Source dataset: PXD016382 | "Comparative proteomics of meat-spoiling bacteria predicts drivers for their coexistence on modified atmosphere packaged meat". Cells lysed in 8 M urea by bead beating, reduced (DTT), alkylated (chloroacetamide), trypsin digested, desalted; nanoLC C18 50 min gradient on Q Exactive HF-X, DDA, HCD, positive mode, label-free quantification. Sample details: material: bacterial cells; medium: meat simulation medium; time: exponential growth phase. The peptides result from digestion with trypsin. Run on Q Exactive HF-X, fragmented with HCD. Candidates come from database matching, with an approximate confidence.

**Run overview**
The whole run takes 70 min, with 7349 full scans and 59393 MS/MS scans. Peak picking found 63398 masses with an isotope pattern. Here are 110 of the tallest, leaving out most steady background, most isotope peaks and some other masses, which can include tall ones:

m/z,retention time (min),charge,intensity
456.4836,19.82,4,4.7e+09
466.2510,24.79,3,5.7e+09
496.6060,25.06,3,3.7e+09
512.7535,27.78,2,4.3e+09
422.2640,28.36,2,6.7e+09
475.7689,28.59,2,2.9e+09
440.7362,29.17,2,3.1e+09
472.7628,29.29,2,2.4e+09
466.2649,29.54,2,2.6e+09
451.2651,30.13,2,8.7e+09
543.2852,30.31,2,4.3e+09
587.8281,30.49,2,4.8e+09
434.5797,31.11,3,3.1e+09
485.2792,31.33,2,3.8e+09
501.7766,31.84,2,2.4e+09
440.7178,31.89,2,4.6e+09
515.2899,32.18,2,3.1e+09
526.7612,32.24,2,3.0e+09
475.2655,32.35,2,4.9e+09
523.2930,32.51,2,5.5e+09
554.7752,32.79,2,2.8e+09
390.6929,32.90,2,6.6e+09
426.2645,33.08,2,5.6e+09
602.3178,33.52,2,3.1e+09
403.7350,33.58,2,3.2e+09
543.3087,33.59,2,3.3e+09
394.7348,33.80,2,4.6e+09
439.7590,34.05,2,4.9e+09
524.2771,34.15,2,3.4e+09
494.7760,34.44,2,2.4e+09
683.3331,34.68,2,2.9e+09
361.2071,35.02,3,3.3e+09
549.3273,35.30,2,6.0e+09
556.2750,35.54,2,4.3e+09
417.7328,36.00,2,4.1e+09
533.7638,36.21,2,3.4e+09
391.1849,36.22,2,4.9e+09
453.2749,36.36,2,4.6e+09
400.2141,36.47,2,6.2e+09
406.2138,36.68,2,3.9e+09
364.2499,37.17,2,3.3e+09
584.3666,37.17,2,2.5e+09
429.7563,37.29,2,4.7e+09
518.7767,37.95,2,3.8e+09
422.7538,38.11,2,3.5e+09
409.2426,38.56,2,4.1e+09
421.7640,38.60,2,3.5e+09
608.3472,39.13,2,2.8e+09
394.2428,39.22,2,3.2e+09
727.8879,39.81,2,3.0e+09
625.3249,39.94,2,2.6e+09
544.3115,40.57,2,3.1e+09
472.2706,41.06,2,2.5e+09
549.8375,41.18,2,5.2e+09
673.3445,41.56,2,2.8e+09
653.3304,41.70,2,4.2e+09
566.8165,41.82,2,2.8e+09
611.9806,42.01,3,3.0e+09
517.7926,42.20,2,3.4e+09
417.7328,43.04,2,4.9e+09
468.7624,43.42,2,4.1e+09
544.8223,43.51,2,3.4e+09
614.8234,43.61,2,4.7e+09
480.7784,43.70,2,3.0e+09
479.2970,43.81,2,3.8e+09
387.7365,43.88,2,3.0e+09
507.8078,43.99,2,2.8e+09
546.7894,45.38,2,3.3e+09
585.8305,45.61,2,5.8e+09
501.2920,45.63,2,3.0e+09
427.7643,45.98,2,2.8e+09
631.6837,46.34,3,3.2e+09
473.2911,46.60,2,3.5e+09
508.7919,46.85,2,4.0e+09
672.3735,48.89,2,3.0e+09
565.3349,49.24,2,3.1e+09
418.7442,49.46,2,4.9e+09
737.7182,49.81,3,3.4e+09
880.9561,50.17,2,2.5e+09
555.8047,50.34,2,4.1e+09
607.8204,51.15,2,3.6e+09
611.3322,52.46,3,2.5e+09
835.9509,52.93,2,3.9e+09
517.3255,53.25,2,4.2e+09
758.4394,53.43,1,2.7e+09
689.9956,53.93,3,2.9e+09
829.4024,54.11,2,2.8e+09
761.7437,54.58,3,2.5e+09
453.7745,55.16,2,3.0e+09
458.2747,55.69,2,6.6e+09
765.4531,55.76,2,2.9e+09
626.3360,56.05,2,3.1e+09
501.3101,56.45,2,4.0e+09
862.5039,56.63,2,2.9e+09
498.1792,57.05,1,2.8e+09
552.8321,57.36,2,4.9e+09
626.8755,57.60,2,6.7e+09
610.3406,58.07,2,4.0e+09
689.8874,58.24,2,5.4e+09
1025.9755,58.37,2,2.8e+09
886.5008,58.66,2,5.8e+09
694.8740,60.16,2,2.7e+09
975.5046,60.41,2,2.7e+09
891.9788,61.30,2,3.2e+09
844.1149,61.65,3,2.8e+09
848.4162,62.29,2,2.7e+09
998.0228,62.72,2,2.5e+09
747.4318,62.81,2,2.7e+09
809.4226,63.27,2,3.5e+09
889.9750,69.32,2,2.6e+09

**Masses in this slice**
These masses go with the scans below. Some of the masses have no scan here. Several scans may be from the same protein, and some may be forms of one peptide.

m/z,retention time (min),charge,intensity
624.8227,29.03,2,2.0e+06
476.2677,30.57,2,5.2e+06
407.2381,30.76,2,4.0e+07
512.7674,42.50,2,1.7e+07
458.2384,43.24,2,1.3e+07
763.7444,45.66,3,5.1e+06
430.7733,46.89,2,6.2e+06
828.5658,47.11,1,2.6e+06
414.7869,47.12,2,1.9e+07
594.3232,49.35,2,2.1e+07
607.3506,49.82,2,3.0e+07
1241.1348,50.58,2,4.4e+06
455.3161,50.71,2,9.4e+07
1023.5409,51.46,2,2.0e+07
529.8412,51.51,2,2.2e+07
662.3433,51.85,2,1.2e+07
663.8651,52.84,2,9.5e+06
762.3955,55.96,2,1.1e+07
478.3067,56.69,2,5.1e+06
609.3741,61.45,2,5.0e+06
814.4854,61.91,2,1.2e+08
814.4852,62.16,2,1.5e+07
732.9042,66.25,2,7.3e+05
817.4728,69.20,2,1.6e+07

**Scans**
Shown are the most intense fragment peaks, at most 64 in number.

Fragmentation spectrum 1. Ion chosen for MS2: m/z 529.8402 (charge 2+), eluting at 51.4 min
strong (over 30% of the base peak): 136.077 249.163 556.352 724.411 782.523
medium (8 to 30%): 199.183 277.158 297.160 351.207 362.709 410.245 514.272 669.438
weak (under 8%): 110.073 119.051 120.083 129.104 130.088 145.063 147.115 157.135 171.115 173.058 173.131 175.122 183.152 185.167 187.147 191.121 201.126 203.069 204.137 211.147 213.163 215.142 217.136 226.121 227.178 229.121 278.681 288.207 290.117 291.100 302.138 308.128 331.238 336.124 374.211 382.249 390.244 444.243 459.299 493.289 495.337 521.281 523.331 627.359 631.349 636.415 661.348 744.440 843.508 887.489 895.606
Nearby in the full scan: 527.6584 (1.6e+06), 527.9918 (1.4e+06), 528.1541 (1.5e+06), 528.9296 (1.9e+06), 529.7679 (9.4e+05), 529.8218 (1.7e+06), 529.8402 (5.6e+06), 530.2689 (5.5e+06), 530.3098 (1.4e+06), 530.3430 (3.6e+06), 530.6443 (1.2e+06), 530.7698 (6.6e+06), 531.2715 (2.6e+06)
Candidates:
1) YIILPQAIK, confident, 99%
Matched peaks:
129.10	y(1)-H2O
130.09	y(1)-NH3
136.08	immonium Y
147.12	y(1)
183.15	internal LP-CO
199.18	internal II-CO
211.15	internal LP
226.12	internal PQ
227.18	internal II
249.16	a(2)
277.16	b(2)
278.68	y(5)^2+
297.16	internal PQA
331.24	y(3)
390.24	b(3)
410.25	internal LPQA
459.30	y(4)
556.35	y(5)
669.44	y(6)
782.52	y(7)
895.61	y(8)

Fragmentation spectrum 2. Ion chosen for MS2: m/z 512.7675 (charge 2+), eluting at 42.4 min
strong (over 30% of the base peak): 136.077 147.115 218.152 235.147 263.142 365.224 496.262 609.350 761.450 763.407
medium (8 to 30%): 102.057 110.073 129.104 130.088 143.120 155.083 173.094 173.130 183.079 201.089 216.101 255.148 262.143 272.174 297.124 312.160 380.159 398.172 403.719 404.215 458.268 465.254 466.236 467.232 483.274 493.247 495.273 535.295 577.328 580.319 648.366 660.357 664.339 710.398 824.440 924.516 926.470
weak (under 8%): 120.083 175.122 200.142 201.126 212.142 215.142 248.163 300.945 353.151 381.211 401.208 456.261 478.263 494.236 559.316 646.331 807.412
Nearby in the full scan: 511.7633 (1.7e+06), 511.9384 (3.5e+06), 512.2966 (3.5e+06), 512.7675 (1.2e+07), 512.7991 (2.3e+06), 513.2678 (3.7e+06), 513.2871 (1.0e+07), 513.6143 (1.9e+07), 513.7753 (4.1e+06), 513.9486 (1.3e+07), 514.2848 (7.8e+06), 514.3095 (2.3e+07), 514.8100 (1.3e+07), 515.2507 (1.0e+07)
Candidates:
1) EANTLMFAK, confident, 99%
Matched peaks:
102.06	a(1)
120.08	immonium F
129.10	y(1)-H2O
130.09	y(1)-NH3
147.12	y(1)
173.09	a(2)
183.08	b(2)-H2O
200.14	y(2)-H2O
201.09	b(2)
201.13	y(2)-NH3
218.15	y(2)
297.12	b(3)-H2O
365.22	y(3)
398.17	b(4)-H2O
403.72	y(7)-H2O^2+
404.22	y(7)-NH3^2+
496.26	y(4)
609.35	y(5)
710.40	y(6)
807.41	y(7)-NH3
824.44	y(7)
Probable co-eluting peptide: VYVEGPFSK, charge 2, m/z 513.27; its peaks: b(2) 263.14, y(5) 535.30, y(6) 664.34, y(7) 763.41, y(8) 926.47

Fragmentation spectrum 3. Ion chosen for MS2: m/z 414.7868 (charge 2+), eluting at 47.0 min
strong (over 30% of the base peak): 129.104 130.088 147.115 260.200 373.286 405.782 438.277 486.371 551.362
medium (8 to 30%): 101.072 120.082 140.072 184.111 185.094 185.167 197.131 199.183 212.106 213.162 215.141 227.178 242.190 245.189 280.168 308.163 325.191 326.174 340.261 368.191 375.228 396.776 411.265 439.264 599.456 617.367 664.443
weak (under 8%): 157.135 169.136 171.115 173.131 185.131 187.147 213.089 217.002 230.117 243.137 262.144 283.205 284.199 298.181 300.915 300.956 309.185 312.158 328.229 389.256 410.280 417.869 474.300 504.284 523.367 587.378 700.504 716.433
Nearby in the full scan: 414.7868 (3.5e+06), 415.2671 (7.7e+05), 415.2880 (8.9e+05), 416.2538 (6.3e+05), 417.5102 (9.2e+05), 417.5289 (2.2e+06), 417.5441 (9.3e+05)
Candidates:
1) QTILILK, confident, 98%
Matched peaks:
101.07	a(1)
129.10	y(1)-H2O
130.09	y(1)-NH3
147.12	y(1)
187.15	internal TI-CO
197.13	internal TI-H2O
199.18	internal IL-CO
212.11	b(2)-H2O
213.09	b(2)-NH3
215.14	internal TI
227.18	internal IL
230.12	b(2)
242.19	y(2)-H2O
260.20	y(2)
325.19	b(3)-H2O
326.17	b(3)-NH3
328.23	internal TIL
340.26	internal ILI
373.29	y(3)
405.78	prec-H2O^2+
438.28	b(4)-H2O
439.26	b(4)-NH3
486.37	y(4)
551.36	b(5)-H2O
599.46	y(5)
664.44	b(6)-H2O
700.50	y(6)

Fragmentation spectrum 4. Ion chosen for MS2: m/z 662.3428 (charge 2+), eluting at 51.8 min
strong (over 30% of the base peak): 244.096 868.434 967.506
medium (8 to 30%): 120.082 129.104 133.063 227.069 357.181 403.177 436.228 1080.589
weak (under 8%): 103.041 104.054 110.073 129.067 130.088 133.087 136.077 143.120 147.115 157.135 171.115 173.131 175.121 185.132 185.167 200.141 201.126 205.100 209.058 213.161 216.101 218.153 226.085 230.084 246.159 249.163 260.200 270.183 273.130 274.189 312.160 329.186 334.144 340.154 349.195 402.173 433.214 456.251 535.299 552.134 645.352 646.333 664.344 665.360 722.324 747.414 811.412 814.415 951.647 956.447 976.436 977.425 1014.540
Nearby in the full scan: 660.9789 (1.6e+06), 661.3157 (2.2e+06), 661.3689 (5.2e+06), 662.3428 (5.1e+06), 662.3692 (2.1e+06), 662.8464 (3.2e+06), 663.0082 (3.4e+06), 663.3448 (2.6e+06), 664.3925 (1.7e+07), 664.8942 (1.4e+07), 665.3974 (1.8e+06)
Candidates:
1) DQIVGFEVSMAK, confident, 99%
Matched peaks:
104.05	immonium M
120.08	immonium F
129.10	y(1)-H2O
130.09	y(1)-NH3
147.12	y(1)
185.17	internal IV-CO
200.14	y(2)-H2O
201.13	y(2)-NH3
205.10	internal GF
213.16	internal IV
216.10	a(2)
218.15	y(2)
226.09	b(2)-H2O
227.07	b(2)-NH3
244.10	b(2)
270.18	internal IVG
329.19	a(3)
334.14	internal GFE
340.15	b(3)-NH3
349.20	y(3)
357.18	b(3)
433.21	internal VGFE
436.23	y(4)
456.25	b(4)
535.30	y(5)
646.33	y(6)-H2O
664.34	y(6)
811.41	y(7)
868.43	y(8)
967.51	y(9)
1080.59	y(10)

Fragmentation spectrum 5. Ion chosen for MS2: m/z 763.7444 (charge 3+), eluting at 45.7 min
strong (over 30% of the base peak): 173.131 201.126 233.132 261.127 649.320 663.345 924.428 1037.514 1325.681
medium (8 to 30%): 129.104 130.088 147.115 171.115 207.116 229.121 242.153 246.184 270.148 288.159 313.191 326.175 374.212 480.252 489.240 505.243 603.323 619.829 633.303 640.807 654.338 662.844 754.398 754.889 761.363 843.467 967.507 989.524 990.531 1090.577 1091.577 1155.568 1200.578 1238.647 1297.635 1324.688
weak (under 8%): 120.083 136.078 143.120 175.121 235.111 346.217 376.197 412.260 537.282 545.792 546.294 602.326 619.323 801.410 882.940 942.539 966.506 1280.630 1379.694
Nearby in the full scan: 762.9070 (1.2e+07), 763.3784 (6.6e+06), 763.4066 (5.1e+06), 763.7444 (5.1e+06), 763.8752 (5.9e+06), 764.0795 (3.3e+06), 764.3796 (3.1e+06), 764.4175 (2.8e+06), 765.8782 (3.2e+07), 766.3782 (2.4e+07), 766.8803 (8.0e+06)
Candidates:
1) ALQVIYPKPNESEGAVSIAM(+15.99)R, fairly confident, 90%
Matched peaks:
136.08	immonium Y
175.12	y(1)
288.16	y(5)-H2O^2+
313.19	b(3)
412.26	b(4)
801.41	y(15)^2+
882.94	y(16)^2+
Probable co-eluting peptide: DLPYIYQQENSR, charge 2, m/z 763.37; its peaks: b(2) 229.12, b(3) 326.18, y(3) 376.20, b(4) 489.24, y(4) 505.24, b(5) 602.33, y(5) 633.30, y(6) 761.36, y(7) 924.43, y(8) 1037.51, y(9) 1200.58, y(10) 1297.64

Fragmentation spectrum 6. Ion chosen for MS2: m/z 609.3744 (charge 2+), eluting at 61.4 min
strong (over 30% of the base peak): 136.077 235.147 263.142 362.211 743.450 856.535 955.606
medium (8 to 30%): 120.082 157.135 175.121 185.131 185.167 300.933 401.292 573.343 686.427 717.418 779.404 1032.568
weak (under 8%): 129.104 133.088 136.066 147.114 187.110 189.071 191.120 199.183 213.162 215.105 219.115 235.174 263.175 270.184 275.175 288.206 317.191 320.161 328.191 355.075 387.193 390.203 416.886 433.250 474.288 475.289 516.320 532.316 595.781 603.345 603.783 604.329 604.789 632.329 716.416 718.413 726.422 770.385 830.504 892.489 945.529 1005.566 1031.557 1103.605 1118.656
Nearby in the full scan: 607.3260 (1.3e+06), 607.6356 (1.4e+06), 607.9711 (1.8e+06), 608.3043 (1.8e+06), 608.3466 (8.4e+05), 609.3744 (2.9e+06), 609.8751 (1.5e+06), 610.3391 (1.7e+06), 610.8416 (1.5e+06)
Candidates:
1) VYVIGLGDILR, confident, 99%
Matched peaks:
136.08	immonium Y
175.12	y(1)
185.17	internal VI-CO
213.16	internal VI
235.15	a(2)
263.14	b(2)
270.18	internal VIG
288.21	y(2)
362.21	b(3)
401.29	y(3)
433.25	internal YVIG
516.32	y(4)
532.32	b(5)
573.34	y(5)
686.43	y(6)
726.42	y(7)-NH3
743.45	y(7)
856.54	y(8)
955.61	y(9)

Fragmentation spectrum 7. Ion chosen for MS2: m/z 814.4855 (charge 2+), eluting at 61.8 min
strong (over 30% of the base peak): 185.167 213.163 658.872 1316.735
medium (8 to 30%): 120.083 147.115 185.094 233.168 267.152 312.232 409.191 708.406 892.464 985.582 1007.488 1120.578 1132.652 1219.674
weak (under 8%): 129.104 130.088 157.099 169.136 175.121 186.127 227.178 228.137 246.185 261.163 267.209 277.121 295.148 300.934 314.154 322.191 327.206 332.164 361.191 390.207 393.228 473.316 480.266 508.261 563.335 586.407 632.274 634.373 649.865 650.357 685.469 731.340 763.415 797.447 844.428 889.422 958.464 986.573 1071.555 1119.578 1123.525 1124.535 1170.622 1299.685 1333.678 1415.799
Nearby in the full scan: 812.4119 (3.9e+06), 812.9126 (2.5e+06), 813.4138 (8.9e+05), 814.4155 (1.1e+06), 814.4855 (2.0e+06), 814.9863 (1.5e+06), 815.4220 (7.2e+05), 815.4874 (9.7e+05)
Candidates:
1) IVVPSFGNEVINLVK, confident, 99%
Matched peaks:
120.08	immonium F
129.10	y(1)-H2O
130.09	y(1)-NH3
147.12	y(1)
157.10	internal PS-CO
185.09	internal PS
185.17	a(2)
213.16	b(2)
228.14	internal IN
246.19	y(2)
312.23	b(3)
314.15	internal PSF-H2O
327.21	internal VIN
332.16	internal PSF
473.32	y(4)
632.27	internal PSFGNE
649.87	y(12)-H2O^2+
650.36	y(12)-NH3^2+
658.87	y(12)^2+
685.47	y(6)
708.41	y(13)^2+
985.58	y(9)
1132.65	y(10)
1219.67	y(11)
1316.74	y(12)
1415.80	y(13)
Probable co-eluting peptide: FFNVLDEEAGLAFR, charge 2, m/z 814.42; its peaks: y(1) 175.12, b(2) 295.15, y(2) 322.19, y(3) 393.23, b(3) 409.19, b(4) 508.26, y(5) 563.34, y(6) 634.37, y(7) 763.42, y(8) 892.46, y(9) 1007.49, y(10) 1120.58

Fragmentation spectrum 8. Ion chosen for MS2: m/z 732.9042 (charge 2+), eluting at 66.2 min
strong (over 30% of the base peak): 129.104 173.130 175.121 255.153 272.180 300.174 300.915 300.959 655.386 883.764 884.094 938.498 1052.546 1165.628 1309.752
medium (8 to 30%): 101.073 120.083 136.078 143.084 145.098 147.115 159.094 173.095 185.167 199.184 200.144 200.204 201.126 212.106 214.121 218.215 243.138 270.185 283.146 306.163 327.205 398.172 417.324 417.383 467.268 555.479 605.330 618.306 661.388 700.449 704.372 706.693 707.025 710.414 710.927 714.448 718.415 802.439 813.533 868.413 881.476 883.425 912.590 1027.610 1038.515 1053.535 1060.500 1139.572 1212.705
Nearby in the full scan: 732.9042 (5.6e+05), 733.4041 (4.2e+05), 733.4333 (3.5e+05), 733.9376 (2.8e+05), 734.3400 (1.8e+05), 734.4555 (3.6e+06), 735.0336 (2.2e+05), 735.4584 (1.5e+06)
Candidates:
1) WLINGYIWIMR, confident, 99%
Matched peaks:
136.08	immonium Y
159.09	immonium W
175.12	y(1)
272.18	a(2)
300.17	b(2)
306.16	y(2)
605.33	y(4)
718.42	y(5)
881.48	y(6)
938.50	y(7)
1052.55	y(8)
1165.63	y(9)

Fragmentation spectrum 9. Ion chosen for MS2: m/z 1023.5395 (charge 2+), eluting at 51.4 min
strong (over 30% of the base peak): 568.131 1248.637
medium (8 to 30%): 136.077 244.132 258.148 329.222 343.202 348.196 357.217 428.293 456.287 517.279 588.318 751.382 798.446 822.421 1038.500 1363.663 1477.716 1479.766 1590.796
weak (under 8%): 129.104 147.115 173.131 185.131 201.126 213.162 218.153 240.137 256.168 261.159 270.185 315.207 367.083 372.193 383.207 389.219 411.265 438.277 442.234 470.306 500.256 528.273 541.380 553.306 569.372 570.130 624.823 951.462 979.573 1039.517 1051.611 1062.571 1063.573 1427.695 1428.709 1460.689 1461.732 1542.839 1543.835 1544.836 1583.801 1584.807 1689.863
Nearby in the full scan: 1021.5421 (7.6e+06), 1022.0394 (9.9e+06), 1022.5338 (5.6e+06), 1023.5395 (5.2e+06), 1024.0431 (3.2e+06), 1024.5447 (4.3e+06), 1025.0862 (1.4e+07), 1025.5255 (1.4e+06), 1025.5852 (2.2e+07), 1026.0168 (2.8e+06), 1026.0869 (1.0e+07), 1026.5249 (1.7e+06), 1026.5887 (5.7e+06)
Candidates:
1) ISGVVLNDPISEAYAQQNK, confident, 99%
Matched peaks:
129.10	y(1)-H2O
136.08	immonium Y
147.12	y(1)
173.13	a(2)
201.13	b(2)
213.16	internal VL
240.14	b(3)-H2O
244.13	y(2)-NH3
256.17	internal GVV
258.15	b(3)
261.16	y(2)
329.22	a(4)
343.20	internal SGVV
357.22	b(4)
372.19	y(3)-NH3
389.22	y(3)
428.29	a(5)
438.28	b(5)-H2O
442.23	internal VLND
456.29	b(5)
500.26	y(4)-NH3
517.28	y(4)
541.38	a(6)
569.37	b(6)
588.32	y(5)
624.82	y(11)^2+
751.38	y(6)
798.45	b(8)
822.42	y(7)
951.46	y(8)
1038.50	y(9)
1248.64	y(11)
1363.66	y(12)
1460.69	y(13)-NH3
1477.72	y(13)
1590.80	y(14)
1689.86	y(15)

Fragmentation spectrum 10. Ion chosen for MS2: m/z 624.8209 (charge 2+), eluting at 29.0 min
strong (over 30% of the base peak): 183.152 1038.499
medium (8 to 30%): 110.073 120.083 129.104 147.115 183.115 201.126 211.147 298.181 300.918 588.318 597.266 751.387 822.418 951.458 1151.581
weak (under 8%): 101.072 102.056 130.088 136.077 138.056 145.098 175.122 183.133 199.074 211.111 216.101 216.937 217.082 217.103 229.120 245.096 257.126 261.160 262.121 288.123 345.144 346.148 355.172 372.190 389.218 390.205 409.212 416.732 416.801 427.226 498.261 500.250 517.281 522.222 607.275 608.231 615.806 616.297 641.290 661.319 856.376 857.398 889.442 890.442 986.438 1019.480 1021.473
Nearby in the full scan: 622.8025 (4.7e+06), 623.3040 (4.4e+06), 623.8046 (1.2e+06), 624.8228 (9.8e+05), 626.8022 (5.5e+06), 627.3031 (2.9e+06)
Compared with scan 9, the neutral mass is about 797.44 Da lighter. Recurring here: that scan's y(2), y(3), y(4), y(5), y(6), y(7), y(8) and y(9).
Candidates:
1) PISEAYAQQNK, confident, 99%
Matched peaks:
101.07	immonium Q
102.06	immonium E
129.10	y(1)-H2O
130.09	y(1)-NH3
136.08	immonium Y
147.12	y(1)
183.12	internal IS-H2O
183.15	a(2)
201.13	internal IS
211.15	b(2)
257.13	internal QQ
261.16	y(2)
288.12	internal SEA
298.18	b(3)
372.19	y(3)-NH3
389.22	y(3)
409.21	b(4)-H2O
427.23	b(4)
498.26	b(5)
500.25	y(4)-NH3
517.28	y(4)
588.32	y(5)
615.81	prec-H2O^2+
616.30	prec-NH3^2+
661.32	b(6)
751.39	y(6)
822.42	y(7)
951.46	y(8)
1021.47	y(9)-NH3
1038.50	y(9)
1151.58	y(10)

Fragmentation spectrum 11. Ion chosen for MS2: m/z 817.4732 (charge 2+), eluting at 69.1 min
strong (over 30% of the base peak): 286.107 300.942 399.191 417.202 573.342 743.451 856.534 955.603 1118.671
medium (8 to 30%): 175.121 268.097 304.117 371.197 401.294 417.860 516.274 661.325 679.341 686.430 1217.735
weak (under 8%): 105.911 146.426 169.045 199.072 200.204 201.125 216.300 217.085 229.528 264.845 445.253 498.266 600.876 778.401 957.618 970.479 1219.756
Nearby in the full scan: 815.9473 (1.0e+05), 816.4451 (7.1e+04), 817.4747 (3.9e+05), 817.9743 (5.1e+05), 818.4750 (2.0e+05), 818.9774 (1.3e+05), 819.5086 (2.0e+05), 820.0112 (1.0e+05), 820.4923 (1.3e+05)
Compared with scan 6, the neutral mass is about 416.20 Da heavier. Recurring here: scan 6's y(1), y(3), y(5), y(6), y(7), y(8) and y(9). Shifted by that mass: scan 6's b(2) to 679.34 (b(6) here), b(3) to 778.40 (b(7) here).
Candidates:
1) DTSLVYVIGLGDILR, confident, 99%
Matched peaks:
175.12	y(1)
199.07	b(2)-H2O
201.13	internal SL
217.09	b(2)
286.11	b(3)-H2O
304.12	b(3)
399.19	b(4)-H2O
401.29	y(3)
417.20	b(4)
498.27	b(5)-H2O
516.27	b(5)
573.34	y(5)
661.33	b(6)-H2O
679.34	b(6)
686.43	y(6)
743.45	y(7)
778.40	b(7)
856.53	y(8)
955.60	y(9)
1118.67	y(10)
1217.74	y(11)

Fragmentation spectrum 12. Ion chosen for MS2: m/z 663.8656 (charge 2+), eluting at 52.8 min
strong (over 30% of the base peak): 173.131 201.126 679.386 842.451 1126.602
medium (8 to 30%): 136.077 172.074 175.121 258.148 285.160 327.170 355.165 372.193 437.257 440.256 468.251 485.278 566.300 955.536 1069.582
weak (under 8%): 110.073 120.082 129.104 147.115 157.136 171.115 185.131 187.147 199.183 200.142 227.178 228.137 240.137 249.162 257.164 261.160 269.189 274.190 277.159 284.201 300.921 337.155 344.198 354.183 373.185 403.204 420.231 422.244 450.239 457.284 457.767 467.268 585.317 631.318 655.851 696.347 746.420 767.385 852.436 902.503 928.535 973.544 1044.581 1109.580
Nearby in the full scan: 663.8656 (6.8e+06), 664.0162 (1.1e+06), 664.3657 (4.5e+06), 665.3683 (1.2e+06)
Candidates:
1) SLGNIYIEYVR, confident, 99%
Matched peaks:
136.08	immonium Y
171.12	internal LG
172.07	internal GN
173.13	a(2)
175.12	y(1)
200.14	internal NI-CO
201.13	b(2)
228.14	internal NI
240.14	b(3)-H2O
249.16	internal IY-CO
257.16	y(2)-NH3
258.15	b(3)
274.19	y(2)
277.16	internal IY
285.16	internal LGN
344.20	a(4)
354.18	b(4)-H2O
355.17	b(4)-NH3
372.19	b(4)
420.23	y(3)-NH3
437.26	y(3)
457.28	a(5)
467.27	b(5)-H2O
468.25	b(5)-NH3
485.28	b(5)
566.30	y(4)
631.32	b(6)-NH3
679.39	y(5)
842.45	y(6)
955.54	y(7)
1069.58	y(8)
1109.58	y(9)-NH3
1126.60	y(9)

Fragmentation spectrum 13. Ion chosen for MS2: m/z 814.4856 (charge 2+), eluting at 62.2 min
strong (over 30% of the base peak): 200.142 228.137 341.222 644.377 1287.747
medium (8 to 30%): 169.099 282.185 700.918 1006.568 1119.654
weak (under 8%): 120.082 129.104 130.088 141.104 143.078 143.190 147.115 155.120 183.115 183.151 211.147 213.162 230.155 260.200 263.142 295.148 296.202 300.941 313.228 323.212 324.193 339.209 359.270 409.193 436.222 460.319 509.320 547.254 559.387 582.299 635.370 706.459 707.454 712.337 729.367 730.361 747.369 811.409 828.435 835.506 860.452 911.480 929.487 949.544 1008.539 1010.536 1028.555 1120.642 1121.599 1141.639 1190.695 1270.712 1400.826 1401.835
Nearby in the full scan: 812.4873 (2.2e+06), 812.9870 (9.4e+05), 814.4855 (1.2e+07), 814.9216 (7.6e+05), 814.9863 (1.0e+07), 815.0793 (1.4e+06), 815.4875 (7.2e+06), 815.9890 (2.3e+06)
Candidates:
1) NILPALGNEFVTVIK, confident, 99%
Matched peaks:
120.08	immonium F
129.10	y(1)-H2O
130.09	y(1)-NH3
141.10	internal PA-CO
147.12	y(1)
169.10	internal PA
183.15	internal LP-CO
200.14	a(2)
211.15	internal LP
213.16	internal VI
228.14	b(2)
260.20	y(2)
282.19	internal LPA
313.23	a(3)
323.21	b(3)-H2O
324.19	b(3)-NH3
339.21	internal PALG
341.22	b(3)
359.27	y(3)
460.32	y(4)
509.32	b(5)
559.39	y(5)
582.30	internal PALGNE
635.37	y(12)-H2O^2+
644.38	y(12)^2+
700.92	y(13)^2+
706.46	y(6)
835.51	y(7)
949.54	y(8)
1006.57	y(9)
1119.65	y(10)
1190.70	y(11)
1270.71	y(12)-NH3
1287.75	y(12)
1400.83	y(13)
1401.84	y(13) 13C

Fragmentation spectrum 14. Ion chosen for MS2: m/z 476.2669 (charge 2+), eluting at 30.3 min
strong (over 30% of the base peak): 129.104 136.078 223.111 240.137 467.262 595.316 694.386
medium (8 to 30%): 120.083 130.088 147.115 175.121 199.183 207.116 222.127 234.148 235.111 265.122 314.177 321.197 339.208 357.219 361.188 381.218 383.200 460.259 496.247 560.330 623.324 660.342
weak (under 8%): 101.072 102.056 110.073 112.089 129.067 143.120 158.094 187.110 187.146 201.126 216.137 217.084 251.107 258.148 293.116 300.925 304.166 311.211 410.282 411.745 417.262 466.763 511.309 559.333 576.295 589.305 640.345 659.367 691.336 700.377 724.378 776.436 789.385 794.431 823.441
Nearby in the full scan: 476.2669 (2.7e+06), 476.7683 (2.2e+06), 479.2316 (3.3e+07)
Candidates:
1) EKVVDFSK, confident, 99%
Matched peaks:
102.06	a(1)
120.08	immonium F
129.10	y(1)-H2O
130.09	y(1)-NH3
147.12	y(1)
207.12	internal FS-CO
216.14	y(2)-H2O
234.15	y(2)
235.11	internal FS
240.14	b(2)-H2O
258.15	b(2)
314.18	internal VVD
339.21	b(3)-H2O
357.22	b(3)
381.22	y(3)
411.75	y(7)^2+
467.26	prec-H2O^2+
496.25	y(4)
595.32	y(5)
694.39	y(6)
700.38	b(6)-H2O

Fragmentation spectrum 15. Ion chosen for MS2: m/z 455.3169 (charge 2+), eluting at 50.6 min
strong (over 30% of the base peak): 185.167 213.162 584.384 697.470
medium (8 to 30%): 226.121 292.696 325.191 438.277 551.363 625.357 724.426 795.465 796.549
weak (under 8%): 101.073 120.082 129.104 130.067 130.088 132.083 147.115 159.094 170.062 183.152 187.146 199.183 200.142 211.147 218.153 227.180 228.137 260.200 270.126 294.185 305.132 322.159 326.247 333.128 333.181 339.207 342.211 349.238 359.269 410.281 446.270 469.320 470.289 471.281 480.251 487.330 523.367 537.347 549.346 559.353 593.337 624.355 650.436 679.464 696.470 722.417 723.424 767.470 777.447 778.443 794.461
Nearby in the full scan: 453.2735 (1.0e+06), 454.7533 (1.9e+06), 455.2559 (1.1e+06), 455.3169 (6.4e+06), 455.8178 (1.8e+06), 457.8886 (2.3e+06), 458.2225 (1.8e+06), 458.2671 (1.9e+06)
Candidates:
1) IVLPQVIK, fairly confident, 90%
Matched peaks:
101.07	immonium Q
129.10	y(1)-H2O
130.09	y(1)-NH3
147.12	y(1)
183.15	internal LP-CO
185.17	a(2)
200.14	internal QV-CO
211.15	internal LP
213.16	b(2)
226.12	internal PQ
228.14	internal QV
260.20	y(2)
292.70	y(5)^2+
325.19	internal PQV
326.25	b(3)
339.21	internal LPQ
349.24	y(6)^2+
359.27	y(3)
438.28	internal VLPQ
469.32	y(4)-H2O
487.33	y(4)
523.37	a(5)
551.36	b(5)
584.38	y(5)
650.44	b(6)
697.47	y(6)

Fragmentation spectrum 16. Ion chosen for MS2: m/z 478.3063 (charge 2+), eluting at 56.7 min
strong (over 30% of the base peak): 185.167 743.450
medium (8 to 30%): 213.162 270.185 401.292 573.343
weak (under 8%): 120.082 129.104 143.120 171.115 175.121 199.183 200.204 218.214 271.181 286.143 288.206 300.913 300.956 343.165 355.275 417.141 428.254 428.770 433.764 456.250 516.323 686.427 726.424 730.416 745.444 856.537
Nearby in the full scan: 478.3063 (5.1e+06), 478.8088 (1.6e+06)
Relative to scan 6, the neutral mass is about 262.14 Da lighter. Shared peaks include that scan's y(1), y(2), y(3), y(4), y(5), y(6), y(7) and y(8). Shifted by that mass: scan 6's b(5) to 270.19 (b(3) here).
Candidates:
1) VIGLGDILR, confident, 99%
Matched peaks:
143.12	internal IG-CO
171.12	internal IG
175.12	y(1)
185.17	a(2)
213.16	b(2)
270.19	b(3)
271.18	y(2)-NH3
286.14	internal LGD
288.21	y(2)
343.17	internal GLGD
401.29	y(3)
428.77	y(8)^2+
516.32	y(4)
573.34	y(5)
686.43	y(6)
726.42	y(7)-NH3
743.45	y(7)
856.54	y(8)

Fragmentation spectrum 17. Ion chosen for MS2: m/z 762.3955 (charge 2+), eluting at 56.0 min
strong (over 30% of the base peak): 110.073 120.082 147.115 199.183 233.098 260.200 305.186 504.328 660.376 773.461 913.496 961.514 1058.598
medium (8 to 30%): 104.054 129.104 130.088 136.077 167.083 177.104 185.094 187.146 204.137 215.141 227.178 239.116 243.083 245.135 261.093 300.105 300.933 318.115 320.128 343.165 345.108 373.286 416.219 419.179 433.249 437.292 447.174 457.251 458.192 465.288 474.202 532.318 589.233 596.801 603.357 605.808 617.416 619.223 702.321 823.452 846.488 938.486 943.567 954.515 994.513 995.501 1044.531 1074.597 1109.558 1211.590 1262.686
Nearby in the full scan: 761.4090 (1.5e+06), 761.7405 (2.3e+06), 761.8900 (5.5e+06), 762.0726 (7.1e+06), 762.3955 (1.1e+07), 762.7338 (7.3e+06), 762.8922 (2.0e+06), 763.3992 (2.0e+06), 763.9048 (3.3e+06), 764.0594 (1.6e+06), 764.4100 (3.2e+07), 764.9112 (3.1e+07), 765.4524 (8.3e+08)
Candidates:
1) EMGFDGLIGAVQTGK as its M+1 isotope, confident, 99%
Matched peaks:
104.05	immonium M
120.08	immonium F
129.10	y(1)-H2O
130.09	y(1)-NH3
147.12	y(1)
199.18	internal LI-CO
204.14	y(2)
227.18	internal LI
233.10	a(2)
243.08	b(2)-H2O
261.09	b(2)
300.11	b(3)-H2O
305.19	y(3)
318.12	b(3)
320.13	internal GFD
416.22	y(4)-NH3
433.25	y(4)
447.17	b(4)-H2O
532.32	y(5)
603.36	y(6)
619.22	b(6)-H2O
660.38	y(7)
773.46	y(8)
943.57	y(10)
1058.60	y(11)
1262.69	y(13)

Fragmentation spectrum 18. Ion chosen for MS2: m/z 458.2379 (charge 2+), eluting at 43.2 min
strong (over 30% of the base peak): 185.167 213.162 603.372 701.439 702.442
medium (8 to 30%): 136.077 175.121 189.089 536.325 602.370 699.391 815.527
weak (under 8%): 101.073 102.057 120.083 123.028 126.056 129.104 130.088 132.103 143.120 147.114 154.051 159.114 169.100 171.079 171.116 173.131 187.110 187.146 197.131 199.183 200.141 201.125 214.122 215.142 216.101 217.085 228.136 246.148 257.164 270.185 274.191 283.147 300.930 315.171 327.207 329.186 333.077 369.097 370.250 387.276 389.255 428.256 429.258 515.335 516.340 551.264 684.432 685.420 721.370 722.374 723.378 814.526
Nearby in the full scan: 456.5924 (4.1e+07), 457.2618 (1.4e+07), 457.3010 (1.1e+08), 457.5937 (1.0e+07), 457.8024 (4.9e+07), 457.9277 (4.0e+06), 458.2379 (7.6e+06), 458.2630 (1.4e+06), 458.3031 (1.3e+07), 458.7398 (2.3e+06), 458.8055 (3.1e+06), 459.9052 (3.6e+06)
Candidates:
1) SEYFTIR, fairly confident, 90%
Matched peaks:
102.06	immonium E
120.08	immonium F
136.08	immonium Y
175.12	y(1)
189.09	a(2)
217.09	b(2)
389.26	y(3)
536.33	y(4)
699.39	y(5)

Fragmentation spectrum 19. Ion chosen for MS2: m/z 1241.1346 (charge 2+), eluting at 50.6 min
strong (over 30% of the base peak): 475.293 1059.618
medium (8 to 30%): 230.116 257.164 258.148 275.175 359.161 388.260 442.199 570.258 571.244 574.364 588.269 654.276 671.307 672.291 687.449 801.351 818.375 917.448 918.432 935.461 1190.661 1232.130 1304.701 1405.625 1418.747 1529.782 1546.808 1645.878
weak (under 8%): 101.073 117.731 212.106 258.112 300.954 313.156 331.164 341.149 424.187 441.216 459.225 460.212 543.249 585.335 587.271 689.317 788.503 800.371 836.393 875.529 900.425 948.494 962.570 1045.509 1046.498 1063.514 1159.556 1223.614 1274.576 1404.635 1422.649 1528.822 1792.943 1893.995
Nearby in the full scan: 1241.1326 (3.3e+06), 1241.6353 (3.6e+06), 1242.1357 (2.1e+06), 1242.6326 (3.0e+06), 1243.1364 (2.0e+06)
Candidates:
1) QTTQETFVQNNMPSSTLVSIQK, confident, 99%
Matched peaks:
101.07	a(1)
212.11	b(2)-H2O
230.12	b(2)
257.16	y(2)-H2O
258.11	internal QE
258.15	y(2)-NH3
275.18	y(2)
313.16	b(3)-H2O
331.16	b(3)
341.15	internal TQE-H2O
359.16	internal TQE
388.26	y(3)
441.22	b(4)-H2O
442.20	b(4)-NH3
459.23	b(4)
460.21	internal TTQE
475.29	y(4)
570.26	b(5)-H2O
571.24	b(5)-NH3
574.36	y(5)
585.34	internal PSSTLV
588.27	b(5)
671.31	b(6)-H2O
672.29	b(6)-NH3
687.45	y(6)
689.32	b(6)
788.50	y(7)
818.38	b(7)-H2O
836.39	b(7)
875.53	y(8)
917.45	b(8)-H2O
918.43	b(8)-NH3
935.46	b(8)
962.57	y(9)
1045.51	b(9)-H2O
1046.50	b(9)-NH3
1059.62	y(10)
1063.51	b(9)
1159.56	b(10)-H2O
1190.66	y(11)
1232.13	prec-H2O^2+
1274.58	b(11)-NH3
1304.70	y(12)
1404.64	b(12)-H2O
1405.63	b(12)-NH3
1418.75	y(13)
1422.65	b(12)
1529.78	y(14)-NH3
1546.81	y(14)
1645.88	y(15)
1792.94	y(16)
1894.00	y(17)

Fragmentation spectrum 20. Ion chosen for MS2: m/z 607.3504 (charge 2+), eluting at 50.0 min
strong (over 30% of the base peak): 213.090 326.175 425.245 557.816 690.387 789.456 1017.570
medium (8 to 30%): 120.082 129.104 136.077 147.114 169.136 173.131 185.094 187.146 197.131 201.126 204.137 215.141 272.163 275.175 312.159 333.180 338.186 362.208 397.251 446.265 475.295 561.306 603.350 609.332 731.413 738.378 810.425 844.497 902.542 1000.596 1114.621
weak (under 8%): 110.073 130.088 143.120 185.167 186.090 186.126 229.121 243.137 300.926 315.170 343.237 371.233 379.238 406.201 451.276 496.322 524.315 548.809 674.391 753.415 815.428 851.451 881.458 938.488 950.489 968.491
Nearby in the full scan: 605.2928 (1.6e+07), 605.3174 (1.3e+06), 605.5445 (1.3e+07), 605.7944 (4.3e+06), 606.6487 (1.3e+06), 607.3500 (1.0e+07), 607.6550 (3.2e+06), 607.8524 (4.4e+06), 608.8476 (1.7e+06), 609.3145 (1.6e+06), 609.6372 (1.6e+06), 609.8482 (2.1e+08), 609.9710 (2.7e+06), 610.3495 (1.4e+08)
Candidates:
1) VPDLVSQLSAGK, confident, 99%
Matched peaks:
129.10	y(1)-H2O
130.09	y(1)-NH3
147.11	y(1)
169.14	a(2)
185.09	internal PD-CO
186.13	y(2)-H2O
197.13	b(2)
204.14	y(2)
213.09	internal PD
229.12	internal DL
272.16	internal LSA
275.18	y(3)
312.16	b(3)
315.17	internal VSQ
326.18	internal PDL
362.21	y(4)
397.25	a(4)
425.25	b(4)
475.30	y(5)
496.32	a(5)
524.32	b(5)
548.81	y(11)-H2O^2+
557.82	y(11)^2+
603.35	y(6)
690.39	y(7)
789.46	y(8)
902.54	y(9)
1017.57	y(10)
1114.62	y(11)
Probable co-eluting peptide: LSHISTGGGASLEYLEGK, charge 3, m/z 606.99; its peaks: b(2) 201.13, y(3) 333.18, b(3) 338.19, y(4) 446.27, y(5) 609.33, y(6) 738.38, b(9) 810.43, b(10) 881.46, y(8) 938.49, b(11) 968.49

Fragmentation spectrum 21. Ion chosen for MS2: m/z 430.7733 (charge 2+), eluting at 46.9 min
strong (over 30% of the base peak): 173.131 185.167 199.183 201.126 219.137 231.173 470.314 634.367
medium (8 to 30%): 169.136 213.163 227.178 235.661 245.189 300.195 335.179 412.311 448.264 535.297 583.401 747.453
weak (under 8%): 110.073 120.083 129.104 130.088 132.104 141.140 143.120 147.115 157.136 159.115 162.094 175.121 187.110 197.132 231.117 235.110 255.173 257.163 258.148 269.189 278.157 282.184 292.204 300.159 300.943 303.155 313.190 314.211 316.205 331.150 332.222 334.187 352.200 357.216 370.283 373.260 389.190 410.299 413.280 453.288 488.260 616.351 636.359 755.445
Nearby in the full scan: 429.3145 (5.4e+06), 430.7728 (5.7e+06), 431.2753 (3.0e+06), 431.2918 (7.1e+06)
Candidates:
1) IIVSLGMK, confident, 99%
Matched peaks:
129.10	y(1)-H2O
130.09	y(1)-NH3
147.12	y(1)
199.18	a(2)
227.18	b(2)
258.15	internal SLG
278.16	y(2)
282.18	internal IVS-H2O
300.20	internal IVS
335.18	y(3)
357.22	internal VSLG
389.19	internal SLGM
413.28	b(4)
448.26	y(4)
535.30	y(5)
616.35	y(6)-H2O
634.37	y(6)
747.45	y(7)

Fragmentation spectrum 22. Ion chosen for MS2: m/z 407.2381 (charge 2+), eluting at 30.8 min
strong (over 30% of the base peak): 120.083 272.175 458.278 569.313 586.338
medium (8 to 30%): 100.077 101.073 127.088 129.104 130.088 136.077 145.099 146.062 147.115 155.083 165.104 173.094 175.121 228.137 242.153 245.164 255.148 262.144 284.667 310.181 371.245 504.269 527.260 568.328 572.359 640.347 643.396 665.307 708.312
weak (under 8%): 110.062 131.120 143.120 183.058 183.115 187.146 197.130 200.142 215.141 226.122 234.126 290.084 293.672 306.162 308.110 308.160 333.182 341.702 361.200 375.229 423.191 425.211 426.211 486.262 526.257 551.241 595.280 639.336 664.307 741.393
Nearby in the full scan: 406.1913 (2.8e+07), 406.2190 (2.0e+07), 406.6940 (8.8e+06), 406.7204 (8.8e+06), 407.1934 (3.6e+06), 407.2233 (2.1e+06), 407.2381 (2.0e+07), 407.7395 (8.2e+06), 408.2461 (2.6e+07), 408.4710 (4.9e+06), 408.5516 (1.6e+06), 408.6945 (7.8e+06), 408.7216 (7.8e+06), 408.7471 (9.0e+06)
Candidates:
1) GGLQSVPR, confident, 99%
Matched peaks:
101.07	immonium Q
175.12	y(1)
197.13	internal VP
200.14	a(3)
228.14	b(3)
242.15	internal LQ
255.15	y(2)-NH3
272.18	y(2)
284.67	y(5)-H2O^2+
293.67	y(5)^2+
341.70	y(6)-NH3^2+
371.25	y(3)
458.28	y(4)
568.33	y(5)-H2O
569.31	y(5)-NH3
586.34	y(5)

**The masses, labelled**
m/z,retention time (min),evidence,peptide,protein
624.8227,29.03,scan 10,PISEAYAQQNK,ABC transporter substrate-binding protein/permease (A0A9Q3SZY5)
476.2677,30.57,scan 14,EKVVDFSK,ABC transporter substrate-binding protein/permease (A0A9Q3SZY5)
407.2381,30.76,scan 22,GGLQSVPR,ABC transporter membrane-spanning permease-glutamine transport (A0A9Q3T079)
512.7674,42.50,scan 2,EANTLMFAK,ABC transporter substrate-binding protein/permease (A0A9Q3SZY5)
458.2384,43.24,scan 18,SEYFTIR,ABC transporter membrane-spanning permease-glutamine transport (A0A9Q3T079)
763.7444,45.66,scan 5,ALQVIYPKPNESEGAVSIAM(+15.99)R,ABC transporter substrate-binding protein/permease (A0A9Q3SZY5)
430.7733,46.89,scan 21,IIVSLGMK,ABC transporter membrane-spanning permease-glutamine transport (A0A9Q3T079)
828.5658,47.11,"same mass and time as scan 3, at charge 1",QTILILK,ABC transporter substrate-binding protein/permease (A0A9Q3SZY5)
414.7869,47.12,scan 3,QTILILK,ABC transporter substrate-binding protein/permease (A0A9Q3SZY5)
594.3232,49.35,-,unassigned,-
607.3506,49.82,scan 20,VPDLVSQLSAGK,ABC transporter substrate-binding protein/permease (A0A9Q3SZY5)
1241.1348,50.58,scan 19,QTTQETFVQNNMPSSTLVSIQK,ABC transporter substrate-binding protein/permease (A0A9Q3SZY5)
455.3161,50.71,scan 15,IVLPQVIK,ABC transporter membrane-spanning permease-glutamine transport (A0A9Q3T079)
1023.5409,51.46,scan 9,ISGVVLNDPISEAYAQQNK,ABC transporter substrate-binding protein/permease (A0A9Q3SZY5)
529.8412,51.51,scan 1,YIILPQAIK,ABC transporter substrate-binding protein/permease (A0A9Q3SZY5)
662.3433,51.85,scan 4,DQIVGFEVSMAK,ABC transporter substrate-binding protein/permease (A0A9Q3SZY5)
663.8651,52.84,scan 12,SLGNIYIEYVR,ABC transporter substrate-binding protein/permease (A0A9Q3SZY5)
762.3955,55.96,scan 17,EMGFDGLIGAVQTGK as its M+1 isotope,ABC transporter substrate-binding protein/permease (A0A9Q3SZY5)
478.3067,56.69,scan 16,VIGLGDILR,ABC transporter membrane-spanning permease-glutamine transport (A0A9Q3T079)
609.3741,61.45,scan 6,VYVIGLGDILR,ABC transporter membrane-spanning permease-glutamine transport (A0A9Q3T079)
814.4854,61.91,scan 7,IVVPSFGNEVINLVK,ABC transporter membrane-spanning permease-glutamine transport (A0A9Q3T079)
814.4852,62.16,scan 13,NILPALGNEFVTVIK,ABC transporter substrate-binding protein/permease (A0A9Q3SZY5)
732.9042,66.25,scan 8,WLINGYIWIMR,ABC transporter membrane-spanning permease-glutamine transport (A0A9Q3T079)
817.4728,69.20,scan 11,DTSLVYVIGLGDILR,ABC transporter membrane-spanning permease-glutamine transport (A0A9Q3T079)

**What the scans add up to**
- Scans 1, 2, 3, 4, 5, 9, 10, 12, 13, 14, 17, 19 and 20: 13 peptides of ABC transporter substrate-binding protein/permease (C122C_1835, A0A9Q3SZY5). These scans cover residues 69-80, 94-108, 123-130, 137-143, 166-239, 268-276, 325-335 and 407-430 of its 491 residues.
- Scans 6, 7, 8, 11, 15, 16, 18, 21 and 22: 9 peptides of ABC transporter membrane-spanning permease-glutamine transport (C122C_0480, A0A9Q3T079). These scans cover residues 34-59, 105-112 and 132-169 of its 213 residues.